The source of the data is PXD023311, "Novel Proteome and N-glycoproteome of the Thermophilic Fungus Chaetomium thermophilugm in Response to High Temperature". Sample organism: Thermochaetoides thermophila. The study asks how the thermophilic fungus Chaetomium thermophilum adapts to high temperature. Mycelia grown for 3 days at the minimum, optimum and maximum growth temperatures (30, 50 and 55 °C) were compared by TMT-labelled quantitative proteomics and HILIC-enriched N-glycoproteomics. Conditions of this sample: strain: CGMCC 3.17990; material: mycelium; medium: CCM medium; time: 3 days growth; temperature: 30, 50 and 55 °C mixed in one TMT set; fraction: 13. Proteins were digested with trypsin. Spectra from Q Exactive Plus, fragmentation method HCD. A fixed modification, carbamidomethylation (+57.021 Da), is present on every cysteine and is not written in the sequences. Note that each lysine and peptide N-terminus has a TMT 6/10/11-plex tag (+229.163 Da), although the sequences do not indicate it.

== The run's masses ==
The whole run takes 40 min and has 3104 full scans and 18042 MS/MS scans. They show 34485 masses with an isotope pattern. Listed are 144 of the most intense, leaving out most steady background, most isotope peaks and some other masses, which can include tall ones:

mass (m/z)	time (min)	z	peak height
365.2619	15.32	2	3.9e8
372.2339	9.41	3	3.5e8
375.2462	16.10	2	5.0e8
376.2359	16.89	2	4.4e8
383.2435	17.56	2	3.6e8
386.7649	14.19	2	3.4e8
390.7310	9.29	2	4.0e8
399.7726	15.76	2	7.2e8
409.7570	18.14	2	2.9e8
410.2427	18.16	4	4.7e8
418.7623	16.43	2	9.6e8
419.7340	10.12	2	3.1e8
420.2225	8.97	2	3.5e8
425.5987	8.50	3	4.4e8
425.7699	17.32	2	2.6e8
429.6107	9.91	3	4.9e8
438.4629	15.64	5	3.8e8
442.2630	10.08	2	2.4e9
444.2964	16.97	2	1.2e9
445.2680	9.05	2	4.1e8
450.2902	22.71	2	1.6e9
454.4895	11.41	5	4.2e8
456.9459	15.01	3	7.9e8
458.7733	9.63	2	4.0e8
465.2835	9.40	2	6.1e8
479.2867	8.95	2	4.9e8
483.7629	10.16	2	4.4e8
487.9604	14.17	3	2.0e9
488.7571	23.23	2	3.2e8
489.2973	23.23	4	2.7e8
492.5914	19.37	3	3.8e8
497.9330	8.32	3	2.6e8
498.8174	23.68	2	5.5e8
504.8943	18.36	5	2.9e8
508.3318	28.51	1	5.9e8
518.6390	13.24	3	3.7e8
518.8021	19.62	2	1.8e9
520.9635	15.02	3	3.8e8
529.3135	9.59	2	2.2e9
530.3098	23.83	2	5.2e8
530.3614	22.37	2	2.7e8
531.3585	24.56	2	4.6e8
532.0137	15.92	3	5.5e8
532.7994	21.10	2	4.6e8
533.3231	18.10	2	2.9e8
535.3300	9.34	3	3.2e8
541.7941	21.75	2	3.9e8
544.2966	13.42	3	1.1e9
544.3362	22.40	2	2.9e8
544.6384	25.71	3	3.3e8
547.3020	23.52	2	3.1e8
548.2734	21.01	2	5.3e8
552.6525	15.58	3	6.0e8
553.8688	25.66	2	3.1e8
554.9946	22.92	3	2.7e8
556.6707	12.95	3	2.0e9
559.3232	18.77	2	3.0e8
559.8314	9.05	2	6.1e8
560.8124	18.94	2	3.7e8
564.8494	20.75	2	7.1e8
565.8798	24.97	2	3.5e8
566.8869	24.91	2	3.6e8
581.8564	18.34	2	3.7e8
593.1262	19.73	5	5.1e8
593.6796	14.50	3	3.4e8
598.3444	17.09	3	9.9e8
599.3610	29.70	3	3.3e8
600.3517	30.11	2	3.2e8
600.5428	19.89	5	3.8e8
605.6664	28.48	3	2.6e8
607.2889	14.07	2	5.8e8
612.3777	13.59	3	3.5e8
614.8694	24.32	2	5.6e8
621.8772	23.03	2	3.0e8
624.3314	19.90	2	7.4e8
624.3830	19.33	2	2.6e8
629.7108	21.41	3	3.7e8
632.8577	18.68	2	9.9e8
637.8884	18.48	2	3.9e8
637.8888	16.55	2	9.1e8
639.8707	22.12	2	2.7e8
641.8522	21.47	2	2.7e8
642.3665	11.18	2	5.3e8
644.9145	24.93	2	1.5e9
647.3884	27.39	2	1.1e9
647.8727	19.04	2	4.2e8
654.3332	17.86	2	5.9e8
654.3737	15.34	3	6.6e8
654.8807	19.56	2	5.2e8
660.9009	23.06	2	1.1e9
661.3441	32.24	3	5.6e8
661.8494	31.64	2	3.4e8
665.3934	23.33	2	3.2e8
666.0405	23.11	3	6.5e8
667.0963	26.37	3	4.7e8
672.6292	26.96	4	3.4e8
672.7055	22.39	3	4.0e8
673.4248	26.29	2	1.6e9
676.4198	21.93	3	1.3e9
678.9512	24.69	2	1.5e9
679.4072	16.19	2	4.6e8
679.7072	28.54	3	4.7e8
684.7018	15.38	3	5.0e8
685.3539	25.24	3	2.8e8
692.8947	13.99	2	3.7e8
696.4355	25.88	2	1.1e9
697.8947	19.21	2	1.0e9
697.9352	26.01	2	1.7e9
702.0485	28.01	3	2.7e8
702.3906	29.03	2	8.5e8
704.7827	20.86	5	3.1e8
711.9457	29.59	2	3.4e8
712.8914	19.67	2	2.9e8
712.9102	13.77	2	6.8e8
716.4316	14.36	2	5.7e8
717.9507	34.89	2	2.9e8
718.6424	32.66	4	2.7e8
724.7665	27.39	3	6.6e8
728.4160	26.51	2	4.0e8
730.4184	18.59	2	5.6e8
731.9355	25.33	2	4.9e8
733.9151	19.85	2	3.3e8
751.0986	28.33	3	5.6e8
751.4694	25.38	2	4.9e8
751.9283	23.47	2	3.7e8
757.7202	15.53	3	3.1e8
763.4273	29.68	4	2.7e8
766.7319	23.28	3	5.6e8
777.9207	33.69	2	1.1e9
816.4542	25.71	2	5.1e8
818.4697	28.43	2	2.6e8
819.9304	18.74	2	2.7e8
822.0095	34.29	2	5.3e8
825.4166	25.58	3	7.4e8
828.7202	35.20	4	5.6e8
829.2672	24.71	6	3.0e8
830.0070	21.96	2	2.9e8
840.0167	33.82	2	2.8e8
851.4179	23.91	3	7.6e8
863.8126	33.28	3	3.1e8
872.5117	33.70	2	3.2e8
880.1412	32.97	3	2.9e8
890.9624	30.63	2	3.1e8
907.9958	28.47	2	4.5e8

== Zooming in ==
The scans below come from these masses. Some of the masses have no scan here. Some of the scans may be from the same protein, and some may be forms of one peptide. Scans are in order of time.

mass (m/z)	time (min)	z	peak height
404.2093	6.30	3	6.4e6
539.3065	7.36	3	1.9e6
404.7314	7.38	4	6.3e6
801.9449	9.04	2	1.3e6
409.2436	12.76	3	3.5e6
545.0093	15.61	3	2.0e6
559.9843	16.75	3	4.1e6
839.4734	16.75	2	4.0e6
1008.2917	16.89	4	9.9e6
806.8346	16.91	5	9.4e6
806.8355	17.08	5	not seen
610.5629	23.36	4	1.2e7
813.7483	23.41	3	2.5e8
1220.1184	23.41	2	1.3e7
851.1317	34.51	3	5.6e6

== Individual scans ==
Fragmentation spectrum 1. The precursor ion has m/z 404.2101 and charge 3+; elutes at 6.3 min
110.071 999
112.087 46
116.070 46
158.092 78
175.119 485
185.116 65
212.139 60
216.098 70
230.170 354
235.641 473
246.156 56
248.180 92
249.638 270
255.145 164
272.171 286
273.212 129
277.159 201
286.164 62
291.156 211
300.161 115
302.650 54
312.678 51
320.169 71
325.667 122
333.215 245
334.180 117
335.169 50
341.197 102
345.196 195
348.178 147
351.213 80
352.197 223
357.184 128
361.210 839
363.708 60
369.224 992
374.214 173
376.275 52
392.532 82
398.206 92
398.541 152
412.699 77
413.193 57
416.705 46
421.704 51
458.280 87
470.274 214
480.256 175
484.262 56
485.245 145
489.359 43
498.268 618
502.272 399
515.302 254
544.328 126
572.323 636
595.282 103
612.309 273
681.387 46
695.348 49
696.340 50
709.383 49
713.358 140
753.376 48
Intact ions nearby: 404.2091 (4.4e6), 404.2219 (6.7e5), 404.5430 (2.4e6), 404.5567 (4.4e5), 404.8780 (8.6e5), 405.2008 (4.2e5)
Labelled peaks: 175.119 is y1 +R, 272.171 is y2 +P, 369.224 is y3 +P, 185.116 is y3++, 612.309 is y5 +NE, 361.210 is b1 +M, 498.268 is b2 +H, 249.638 is b2++, 300.161 is b3++ +T, 713.358 is b4 +N, 357.184 is b4++, 421.704 is b5++ +E, 158.092 is y1-NH3, 255.145 is y2-NH3, 351.213 is y3-H2O, 352.197 is y3-NH3, 595.282 is y5-NH3, 416.705 is y7-H2O++, 480.256 is b2-H2O, 291.156 is b3-H2O++, 695.348 is b4-H2O, 348.178 is b4-H2O++, 412.699 is b5-H2O++, 413.193 is b5-NH3++, 333.215 is a1, 470.274 is a2, 398.206 is precursor-H2O+++, 216.098 is internal TN, 110.071 is imm H, 112.087 is imm R-NH3, 230.170 is tag ion
Best hit: MHTNEPPR
Confidence: almost certain
Also possible: nothing close

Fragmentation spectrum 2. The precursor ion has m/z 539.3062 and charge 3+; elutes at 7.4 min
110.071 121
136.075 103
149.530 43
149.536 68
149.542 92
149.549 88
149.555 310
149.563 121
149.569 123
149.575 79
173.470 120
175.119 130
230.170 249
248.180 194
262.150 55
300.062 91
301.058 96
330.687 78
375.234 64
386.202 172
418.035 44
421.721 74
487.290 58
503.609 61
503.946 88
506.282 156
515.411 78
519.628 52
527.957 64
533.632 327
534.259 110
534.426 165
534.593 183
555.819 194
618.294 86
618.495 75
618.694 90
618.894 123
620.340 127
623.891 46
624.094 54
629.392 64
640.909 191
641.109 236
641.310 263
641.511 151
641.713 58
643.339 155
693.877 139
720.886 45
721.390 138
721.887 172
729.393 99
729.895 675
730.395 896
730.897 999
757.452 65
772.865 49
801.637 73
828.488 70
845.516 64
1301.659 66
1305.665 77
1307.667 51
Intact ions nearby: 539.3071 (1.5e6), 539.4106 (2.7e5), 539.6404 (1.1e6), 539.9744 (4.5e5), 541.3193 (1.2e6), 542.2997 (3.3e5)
Labelled peaks: 175.119 is y1 +R, 845.516 is y5, 487.290 is y6++ +Q, 555.819 is y7++ +H, 620.340 is y8++ +E, 506.282 is b2 +FE, 643.339 is b3 +H, 386.202 is b4++ +Q, 421.721 is b5++ +A, 629.392 is y3-NH3, 757.452 is y4-NH3, 828.488 is y5-NH3, 534.259 is b7-NH3++, 533.632 is precursor-NH3+++, 110.071 is imm H, 230.170 is tag ion
Best hit: FEHQAQNKR
Confidence: almost certain
Also possible: nothing close

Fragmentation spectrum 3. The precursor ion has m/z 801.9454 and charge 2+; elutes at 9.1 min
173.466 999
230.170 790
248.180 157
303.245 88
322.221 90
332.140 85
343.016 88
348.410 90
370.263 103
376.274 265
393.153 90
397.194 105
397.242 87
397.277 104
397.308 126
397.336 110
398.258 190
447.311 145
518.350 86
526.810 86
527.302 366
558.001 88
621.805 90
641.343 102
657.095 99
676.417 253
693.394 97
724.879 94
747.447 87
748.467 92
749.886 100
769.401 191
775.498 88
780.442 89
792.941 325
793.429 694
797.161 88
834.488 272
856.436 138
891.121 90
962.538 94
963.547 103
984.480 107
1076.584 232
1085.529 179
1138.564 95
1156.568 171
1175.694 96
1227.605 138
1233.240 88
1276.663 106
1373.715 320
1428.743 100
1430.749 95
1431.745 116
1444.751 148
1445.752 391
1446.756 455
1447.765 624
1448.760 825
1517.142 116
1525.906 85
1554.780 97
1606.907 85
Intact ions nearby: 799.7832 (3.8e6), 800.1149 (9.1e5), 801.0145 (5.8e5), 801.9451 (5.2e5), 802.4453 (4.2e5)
Labelled peaks: 376.274 is y1 +K, 447.311 is y2 +A, 518.350 is y3 +A, 676.417 is y5 +GT, 747.447 is y6 +A, 834.488 is y7 +S, 962.538 is y8 +Q, 1076.584 is y9 +N, 1276.663 is y11 +AE, 398.258 is b2 +PA, 527.302 is b3 +E, 641.343 is b4 +N, 769.401 is b5 +Q, 856.436 is b6 +S, 984.480 is b8 +AG, 1085.529 is b9 +T, 1156.568 is b10 +A, 1227.605 is b11 +A, 1138.564 is b10-H2O, 370.263 is a2, 792.941 is precursor-H2O++, 793.429 is precursor-NH3++, 230.170 is tag ion, 963.547 is y8 isotope
Best hit: PAENQSAGTAAK
Confidence: almost certain
Also possible: nothing close

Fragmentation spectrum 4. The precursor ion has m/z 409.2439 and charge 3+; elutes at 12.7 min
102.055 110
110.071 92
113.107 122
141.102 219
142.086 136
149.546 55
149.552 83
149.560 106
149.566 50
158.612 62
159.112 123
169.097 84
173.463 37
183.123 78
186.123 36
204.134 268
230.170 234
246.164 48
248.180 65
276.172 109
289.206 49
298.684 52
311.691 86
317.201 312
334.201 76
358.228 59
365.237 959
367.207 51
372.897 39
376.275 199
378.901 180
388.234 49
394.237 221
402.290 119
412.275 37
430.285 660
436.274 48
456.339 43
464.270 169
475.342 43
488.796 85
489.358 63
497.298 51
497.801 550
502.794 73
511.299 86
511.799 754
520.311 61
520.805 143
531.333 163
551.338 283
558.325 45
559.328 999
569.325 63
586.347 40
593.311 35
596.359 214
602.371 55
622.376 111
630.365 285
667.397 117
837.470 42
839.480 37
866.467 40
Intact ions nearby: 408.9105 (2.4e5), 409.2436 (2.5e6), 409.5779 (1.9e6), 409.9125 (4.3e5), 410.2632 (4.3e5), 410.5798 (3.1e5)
Labelled peaks: 376.275 is y1 +K, 596.359 is y3 +GY, 298.684 is y3++, 667.397 is y4 +A, 334.201 is y4++, 430.285 is b2 +LS, 559.328 is b3 +E, 630.365 is b4 +A, 412.275 is b2-H2O, 402.290 is a2, 531.333 is a3, 602.371 is a4, 102.055 is imm E, 230.170 is tag ion
Best hit: LSEAGYK
Confidence: highly likely
Also possible: nothing close

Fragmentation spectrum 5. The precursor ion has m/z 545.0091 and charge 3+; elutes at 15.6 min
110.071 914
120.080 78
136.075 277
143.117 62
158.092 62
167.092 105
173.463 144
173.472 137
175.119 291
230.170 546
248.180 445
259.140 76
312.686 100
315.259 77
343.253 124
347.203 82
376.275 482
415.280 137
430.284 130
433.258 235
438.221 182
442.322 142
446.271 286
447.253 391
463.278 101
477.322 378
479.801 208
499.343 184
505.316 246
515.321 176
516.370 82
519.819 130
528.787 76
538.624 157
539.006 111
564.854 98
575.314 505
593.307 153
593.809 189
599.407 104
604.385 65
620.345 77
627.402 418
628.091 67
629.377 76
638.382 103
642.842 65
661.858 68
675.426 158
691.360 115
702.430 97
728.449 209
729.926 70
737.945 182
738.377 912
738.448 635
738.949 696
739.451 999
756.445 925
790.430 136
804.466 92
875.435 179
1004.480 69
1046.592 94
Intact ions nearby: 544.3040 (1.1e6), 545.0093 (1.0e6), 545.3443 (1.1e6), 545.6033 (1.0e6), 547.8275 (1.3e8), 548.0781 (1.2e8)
Labelled peaks: 376.275 is y1 +K, 505.316 is y2 +E, 604.385 is y3 +V, 675.426 is y4 +A, 804.466 is y5 +E, 1046.592 is y7 +LE, 415.280 is b3++ +KLE, 479.801 is b4++ +E, 515.321 is b5++ +A, 564.854 is b6++ +V, 629.377 is b7++ +E, 539.006 is precursor-H2O+++, 230.170 is tag ion
Best hit: KLEEAVEK
Confidence: highly likely
Also possible: nothing close

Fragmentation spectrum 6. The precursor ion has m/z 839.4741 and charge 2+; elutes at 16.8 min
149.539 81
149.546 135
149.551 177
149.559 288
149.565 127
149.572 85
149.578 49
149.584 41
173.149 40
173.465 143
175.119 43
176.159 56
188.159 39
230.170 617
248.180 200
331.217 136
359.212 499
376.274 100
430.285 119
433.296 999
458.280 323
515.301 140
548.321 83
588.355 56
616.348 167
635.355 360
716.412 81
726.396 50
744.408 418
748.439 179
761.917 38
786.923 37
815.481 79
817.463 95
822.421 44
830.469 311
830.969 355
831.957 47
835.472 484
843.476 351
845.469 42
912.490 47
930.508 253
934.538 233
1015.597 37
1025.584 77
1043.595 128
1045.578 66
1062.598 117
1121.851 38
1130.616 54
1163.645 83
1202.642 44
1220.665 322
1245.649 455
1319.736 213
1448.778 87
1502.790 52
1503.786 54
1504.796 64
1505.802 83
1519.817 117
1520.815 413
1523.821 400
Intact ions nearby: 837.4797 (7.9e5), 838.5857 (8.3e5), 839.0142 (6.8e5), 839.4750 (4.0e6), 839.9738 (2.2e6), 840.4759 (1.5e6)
Labelled peaks: 376.274 is y1 +K, 433.296 is y2 +G, 548.321 is y3 +D, 635.355 is y4 +S, 748.439 is y5 +I, 835.472 is y6 +S, 934.538 is y7 +V, 1062.598 is y8 +Q, 1163.645 is y9 +T, 1220.665 is y10 +G, 1319.736 is y11 +V, 359.212 is b1 +E, 458.280 is b2 +V, 515.301 is b3 +G, 616.348 is b4 +T, 744.408 is b5 +Q, 843.476 is b6 +V, 930.508 is b7 +S, 1043.595 is b8 +I, 1130.616 is b9 +S, 1245.649 is b10 +D, 817.463 is y6-H2O, 1045.578 is y8-NH3, 726.396 is b5-H2O, 912.490 is b7-H2O, 1025.584 is b8-H2O, 331.217 is a1, 430.285 is a2, 588.355 is a4, 716.412 is a5, 815.481 is a6, 1015.597 is a8, 830.469 is precursor-H2O++, 230.170 is tag ion, 830.969 is precursor-H2O++ isotope
Best hit: EVGTQVSISDGK
Confidence: almost certain
Also possible: nothing close

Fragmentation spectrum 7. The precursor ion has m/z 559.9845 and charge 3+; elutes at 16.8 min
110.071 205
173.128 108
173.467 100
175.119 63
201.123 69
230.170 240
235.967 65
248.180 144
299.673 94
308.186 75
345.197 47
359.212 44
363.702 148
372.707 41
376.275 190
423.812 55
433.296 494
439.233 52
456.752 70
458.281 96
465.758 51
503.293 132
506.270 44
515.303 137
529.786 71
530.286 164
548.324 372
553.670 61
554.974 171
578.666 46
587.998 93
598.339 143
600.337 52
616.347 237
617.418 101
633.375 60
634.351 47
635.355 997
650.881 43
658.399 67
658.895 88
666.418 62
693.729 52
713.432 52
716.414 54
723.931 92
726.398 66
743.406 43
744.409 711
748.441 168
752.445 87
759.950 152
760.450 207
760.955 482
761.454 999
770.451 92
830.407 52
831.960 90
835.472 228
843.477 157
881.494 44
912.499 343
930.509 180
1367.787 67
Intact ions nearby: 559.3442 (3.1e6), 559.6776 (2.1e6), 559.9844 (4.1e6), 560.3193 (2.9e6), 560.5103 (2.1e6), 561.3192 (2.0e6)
Same neutral mass as scan 6, in a different charge state and at about the same time. The peaks in common include scan 6's b6, b7, y1, y2, y3, y4, y5 and y6.
Labelled peaks: 376.275 is y1 +K, 433.296 is y2 +G, 548.324 is y3 +D, 635.355 is y4 +S, 748.441 is y5 +I, 835.472 is y6 +S, 359.212 is b1 +E, 458.281 is b2 +V, 515.303 is b3 +G, 616.347 is b4 +T, 744.409 is b5 +Q, 843.477 is b6 +V, 930.509 is b7 +S, 598.339 is b4-H2O, 726.398 is b5-H2O, 912.499 is b7-H2O, 716.414 is a5, 173.128 is internal SI-CO, 201.123 is internal SI, 230.170 is tag ion
Best hit: EVGTQVSISDGK
Confidence: almost certain
Also possible: nothing close

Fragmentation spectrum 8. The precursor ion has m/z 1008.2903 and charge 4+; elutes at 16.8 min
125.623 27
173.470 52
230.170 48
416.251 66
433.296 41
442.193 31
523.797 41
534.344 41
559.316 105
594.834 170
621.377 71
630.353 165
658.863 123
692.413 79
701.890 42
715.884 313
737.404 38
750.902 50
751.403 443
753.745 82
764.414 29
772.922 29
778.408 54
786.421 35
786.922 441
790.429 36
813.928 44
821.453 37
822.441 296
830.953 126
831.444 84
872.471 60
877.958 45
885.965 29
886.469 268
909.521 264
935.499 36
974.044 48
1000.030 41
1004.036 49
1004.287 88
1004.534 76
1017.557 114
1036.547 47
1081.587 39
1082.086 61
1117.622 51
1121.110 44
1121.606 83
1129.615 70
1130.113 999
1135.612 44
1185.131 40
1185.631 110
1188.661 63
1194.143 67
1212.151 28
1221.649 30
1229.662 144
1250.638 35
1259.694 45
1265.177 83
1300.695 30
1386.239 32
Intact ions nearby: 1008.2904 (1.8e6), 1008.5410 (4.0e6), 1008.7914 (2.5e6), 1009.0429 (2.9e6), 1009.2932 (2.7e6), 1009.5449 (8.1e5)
Labelled peaks: 433.296 is y2 +GK, 534.344 is y3 +T, 621.377 is y4 +S, 692.413 is y5 +A, 821.453 is y6 +E, 935.499 is y7 +N, 1036.547 is y8 +T, 1135.612 is y9 +V, 1250.638 is y10 +D, 909.521 is y13++ +PLK, 974.044 is y14++ +E, 1017.557 is y15++ +S, 1081.587 is y16++ +Q, 1130.113 is y17++ +P, 753.745 is y17+++, 1194.143 is y18++ +Q, 1229.662 is y19++ +A, 1265.177 is y20++ +A, 1300.695 is y21++ +A, 1386.239 is y23++ +GN, 416.251 is b3++ +KED, 523.797 is b6++ +SGA, 1117.622 is b7 +A, 559.316 is b7++, 1188.661 is b8 +A, 594.834 is b8++, 1259.694 is b9 +A, 630.353 is b9++, 658.863 is b10++ +G, 715.884 is b11++ +N, 751.403 is b12++ +A, 786.922 is b13++ +A, 822.441 is b14++ +A, 886.469 is b15++ +Q, 1121.110 is y17-H2O++, 1121.606 is y17-NH3++, 1185.131 is y18-H2O++, 1185.631 is y18-NH3++, 778.408 is b13-NH3++, 813.928 is b14-NH3++, 877.958 is b15-NH3++, 1004.036 is precursor-NH3++++, 442.193 is internal PQSE, 230.170 is tag ion, 1004.287 is precursor-NH3++++ isotope, 1004.534 is precursor-NH3++++ 2nd isotope, 1082.086 is y16++ isotope
Best hit: KEDSGAAAAGNAAAQPQSEPLKDVTNEASTGK
Confidence: almost certain
Also possible: nothing close

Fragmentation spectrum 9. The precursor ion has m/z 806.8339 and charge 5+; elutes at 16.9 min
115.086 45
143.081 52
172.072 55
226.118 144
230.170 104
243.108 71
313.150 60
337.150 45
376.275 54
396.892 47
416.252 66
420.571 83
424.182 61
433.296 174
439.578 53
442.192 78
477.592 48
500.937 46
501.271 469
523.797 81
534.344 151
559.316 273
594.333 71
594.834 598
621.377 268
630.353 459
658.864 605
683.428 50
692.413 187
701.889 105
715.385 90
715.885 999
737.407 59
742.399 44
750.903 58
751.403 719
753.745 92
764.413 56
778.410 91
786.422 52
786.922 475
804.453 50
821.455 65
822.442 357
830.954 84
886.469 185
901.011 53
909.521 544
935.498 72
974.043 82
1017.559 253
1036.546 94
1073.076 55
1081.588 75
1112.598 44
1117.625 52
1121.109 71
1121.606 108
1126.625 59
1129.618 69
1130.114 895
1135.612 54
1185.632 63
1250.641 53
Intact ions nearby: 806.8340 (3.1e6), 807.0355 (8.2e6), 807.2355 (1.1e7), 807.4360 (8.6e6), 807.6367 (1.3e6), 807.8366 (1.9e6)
Same neutral mass as scan 8, at another charge and at about the same time. Shared peaks include that scan's y9, y10, y13++, y14++, y15++, y16++, y17++ and y17+++.
Labelled peaks: 376.275 is y1 +K, 433.296 is y2 +G, 534.344 is y3 +T, 621.377 is y4 +S, 692.413 is y5 +A, 821.455 is y6 +E, 935.498 is y7 +N, 1036.546 is y8 +T, 1135.612 is y9 +V, 1250.641 is y10 +D, 804.453 is y11++ +K, 909.521 is y13++ +PL, 974.043 is y14++ +E, 1017.559 is y15++ +S, 1081.588 is y16++ +Q, 1130.114 is y17++ +P, 753.745 is y17+++, 416.252 is b3++ +KED, 523.797 is b6++ +SGA, 1117.625 is b7 +A, 559.316 is b7++, 594.834 is b8++ +A, 630.353 is b9++ +A, 658.864 is b10++ +G, 715.885 is b11++ +N, 751.403 is b12++ +A, 786.922 is b13++ +A, 822.442 is b14++ +A, 886.469 is b15++ +Q, 901.011 is y13-NH3++, 1073.076 is y16-NH3++, 1121.109 is y17-H2O++, 1121.606 is y17-NH3++, 1185.632 is y18-NH3++, 742.399 is b12-H2O++, 778.410 is b13-NH3++, 115.086 is internal AA-CO, 143.081 is internal AA, 172.072 is internal GN, 226.118 is internal QP, 243.108 is internal AGN, 313.150 is internal PQS, 442.192 is internal PQSE, 683.428 is internal PLKD, 230.170 is tag ion
Best hit: KEDSGAAAAGNAAAQPQSEPLKDVTNEASTGK
Confidence: almost certain
Also possible: nothing close

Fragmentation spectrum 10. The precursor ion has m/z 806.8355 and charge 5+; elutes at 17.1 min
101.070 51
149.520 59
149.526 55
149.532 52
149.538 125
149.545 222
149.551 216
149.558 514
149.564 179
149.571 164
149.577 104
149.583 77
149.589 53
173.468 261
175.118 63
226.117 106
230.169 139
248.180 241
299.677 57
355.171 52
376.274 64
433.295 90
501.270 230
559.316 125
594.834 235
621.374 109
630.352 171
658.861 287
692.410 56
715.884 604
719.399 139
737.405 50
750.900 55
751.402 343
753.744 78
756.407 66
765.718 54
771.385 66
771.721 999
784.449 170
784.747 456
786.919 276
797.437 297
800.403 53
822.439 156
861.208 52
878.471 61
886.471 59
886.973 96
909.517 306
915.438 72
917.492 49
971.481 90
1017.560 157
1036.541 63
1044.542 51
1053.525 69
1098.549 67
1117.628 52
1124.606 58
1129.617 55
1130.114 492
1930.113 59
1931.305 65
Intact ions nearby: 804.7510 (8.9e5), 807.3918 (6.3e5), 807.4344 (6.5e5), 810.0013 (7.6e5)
The same precursor as scan 9 and at about the same time. The peaks in common include that scan's y2, y4, y5, y8, y13++, y15++, y17++ and y17+++.
Labelled peaks: 376.274 is y1 +K, 433.295 is y2 +G, 621.374 is y4 +ST, 692.410 is y5 +A, 1036.541 is y8 +TNE, 909.517 is y13++, 1017.560 is y15++ +SE, 1130.114 is y17++ +PQ, 753.744 is y17+++, 1117.628 is b7, 559.316 is b7++, 594.834 is b8++ +A, 630.352 is b9++ +A, 658.861 is b10++ +G, 715.884 is b11++ +N, 751.402 is b12++ +A, 786.919 is b13++ +A, 822.439 is b14++ +A, 886.471 is b15++ +Q, 917.492 is y7-H2O, 1098.549 is b19-NH3++, 101.070 is imm Q, 230.169 is tag ion, 886.973 is b15++ isotope
Best hit: KEDSGAAAAGNAAAQPQSEPLKDVTNEASTGK
Confidence: almost certain
Also possible: nothing close

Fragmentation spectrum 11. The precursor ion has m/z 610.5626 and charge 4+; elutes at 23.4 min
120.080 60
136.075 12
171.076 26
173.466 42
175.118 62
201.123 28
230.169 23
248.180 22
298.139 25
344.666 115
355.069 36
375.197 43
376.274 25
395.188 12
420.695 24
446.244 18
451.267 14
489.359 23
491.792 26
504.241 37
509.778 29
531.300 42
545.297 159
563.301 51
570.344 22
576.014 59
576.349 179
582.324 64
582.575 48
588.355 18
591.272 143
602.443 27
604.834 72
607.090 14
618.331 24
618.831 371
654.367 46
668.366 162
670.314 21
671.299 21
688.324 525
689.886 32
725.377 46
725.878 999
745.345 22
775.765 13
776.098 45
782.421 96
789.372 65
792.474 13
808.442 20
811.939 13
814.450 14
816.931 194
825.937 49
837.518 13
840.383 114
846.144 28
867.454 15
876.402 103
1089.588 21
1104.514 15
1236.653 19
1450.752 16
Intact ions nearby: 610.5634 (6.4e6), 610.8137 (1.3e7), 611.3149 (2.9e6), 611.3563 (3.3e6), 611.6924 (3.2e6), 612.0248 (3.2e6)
Labelled peaks: 175.118 is y1 +R, 375.197 is y3 +AE, 504.241 is y4 +E, 591.272 is y5 +S, 688.324 is y6 +P, 344.666 is y6++, 789.372 is y7 +T, 395.188 is y7++, 876.402 is y8 +S, 1104.514 is y10 +DL, 446.244 is b2 +TD, 509.778 is b7++, 1089.588 is b8 +A, 545.297 is b8++, 1236.653 is b9 +F, 618.831 is b9++, 668.366 is b10++ +V, 1450.752 is b11 +D, 725.878 is b11++, 782.421 is b12++ +L, 825.937 is b13++ +S, 670.314 is y6-H2O, 671.299 is y6-NH3, 816.931 is b13-H2O++, 867.454 is b14-H2O++, 201.123 is internal LS, 120.080 is imm F, 136.075 is imm Y, 230.169 is tag ion
Best hit: TDRPVGYAFVDLSTPSEAER
Confidence: almost certain
Also possible: nothing close

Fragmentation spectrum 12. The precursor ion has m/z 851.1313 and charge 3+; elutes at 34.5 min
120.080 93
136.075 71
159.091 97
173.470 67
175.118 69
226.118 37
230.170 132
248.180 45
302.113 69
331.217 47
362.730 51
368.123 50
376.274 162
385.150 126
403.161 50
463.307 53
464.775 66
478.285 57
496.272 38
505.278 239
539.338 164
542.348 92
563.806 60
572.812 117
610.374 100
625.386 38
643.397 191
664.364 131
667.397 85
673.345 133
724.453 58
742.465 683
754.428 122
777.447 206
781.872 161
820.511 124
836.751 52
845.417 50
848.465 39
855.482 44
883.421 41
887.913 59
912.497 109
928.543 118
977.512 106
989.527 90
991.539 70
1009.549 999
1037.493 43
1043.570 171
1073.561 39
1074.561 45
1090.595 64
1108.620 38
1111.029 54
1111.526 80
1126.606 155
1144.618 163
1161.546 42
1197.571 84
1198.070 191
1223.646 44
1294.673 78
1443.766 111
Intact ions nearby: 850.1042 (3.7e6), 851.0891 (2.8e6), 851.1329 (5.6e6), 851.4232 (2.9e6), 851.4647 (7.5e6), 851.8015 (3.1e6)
Labelled peaks: 376.274 is y1 +K, 539.338 is y2 +Y, 667.397 is y3 +Q, 754.428 is y4 +S, 855.482 is y5 +T, 912.497 is y6 +G, 1009.549 is y7 +P, 505.278 is y7++, 1108.620 is y8 +V, 1223.646 is y9 +D, 1294.673 is y10 +A, 542.348 is b3 +ALQ, 643.397 is b4 +T, 742.465 is b5 +V, 928.543 is b6 +W, 1043.570 is b7 +D, 1144.618 is b8 +T, 1443.766 is b11 +IAD, 991.539 is y7-H2O, 496.272 is y7-H2O++, 625.386 is b4-H2O, 724.453 is b5-H2O, 1126.606 is b8-H2O, 302.113 is internal WD, 385.150 is internal WDT-H2O, 403.161 is internal WDT, 136.075 is imm Y, 159.091 is imm W, 230.170 is tag ion
Best hit: ALQTVWDTIADVPGTSQYK
Confidence: almost certain
Also possible: nothing close

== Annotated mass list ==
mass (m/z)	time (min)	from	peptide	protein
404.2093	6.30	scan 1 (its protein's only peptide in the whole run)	MHTNEPPR	Uncharacterized protein (G0S0Y7) (rests on one peptide)
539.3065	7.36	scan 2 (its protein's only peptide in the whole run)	FEHQAQNKR	Small ribosomal subunit protein mS35 mitochondrial conserved domain-containing protein (G0S998) (rests on one peptide)
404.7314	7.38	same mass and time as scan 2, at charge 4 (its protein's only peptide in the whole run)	FEHQAQNKR	Small ribosomal subunit protein mS35 mitochondrial conserved domain-containing protein (G0S998) (rests on one peptide)
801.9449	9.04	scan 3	PAENQSAGTAAK	Translation initiation factor 3 C-terminal domain-containing protein (G0S810)
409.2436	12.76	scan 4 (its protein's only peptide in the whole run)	LSEAGYK	Cellobiose dehydrogenase-like protein (G0S3B0) (rests on one peptide)
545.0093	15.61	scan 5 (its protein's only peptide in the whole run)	KLEEAVEK	G-patch domain-containing protein (G0S394) (rests on one peptide)
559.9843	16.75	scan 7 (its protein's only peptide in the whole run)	EVGTQVSISDGK	Nuclear rim protein 1 (G0S3R9) (rests on one peptide)
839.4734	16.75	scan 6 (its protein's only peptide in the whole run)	EVGTQVSISDGK	Nuclear rim protein 1 (G0S3R9) (rests on one peptide)
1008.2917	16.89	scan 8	KEDSGAAAAGNAAAQPQSEPLKDVTNEASTGK	RRM domain-containing protein (G0S6C7)
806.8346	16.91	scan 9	KEDSGAAAAGNAAAQPQSEPLKDVTNEASTGK	RRM domain-containing protein (G0S6C7)
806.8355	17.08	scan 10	KEDSGAAAAGNAAAQPQSEPLKDVTNEASTGK	RRM domain-containing protein (G0S6C7)
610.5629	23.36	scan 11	TDRPVGYAFVDLSTPSEAER	RRM domain-containing protein (G0S6C7)
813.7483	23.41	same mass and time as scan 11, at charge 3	TDRPVGYAFVDLSTPSEAER	RRM domain-containing protein (G0S6C7)
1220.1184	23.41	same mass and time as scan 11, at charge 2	TDRPVGYAFVDLSTPSEAER	RRM domain-containing protein (G0S6C7)
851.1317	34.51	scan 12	ALQTVWDTIADVPGTSQYK	Translation initiation factor 3 C-terminal domain-containing protein (G0S810)

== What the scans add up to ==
- Scans 3 and 12: 2 peptides of Translation initiation factor 3 C-terminal domain-containing protein (CTHT_0028970, G0S810, Chaetomium thermophilum). These scans cover residues 221-239 and 260-271 of its 286 residues.
- Scans 8, 9, 10 and 11: 2 peptides of RRM domain-containing protein (CTHT_0034440, G0S6C7, Chaetomium thermophilum). These scans cover residues 89-108 and 182-213 of its 369 residues.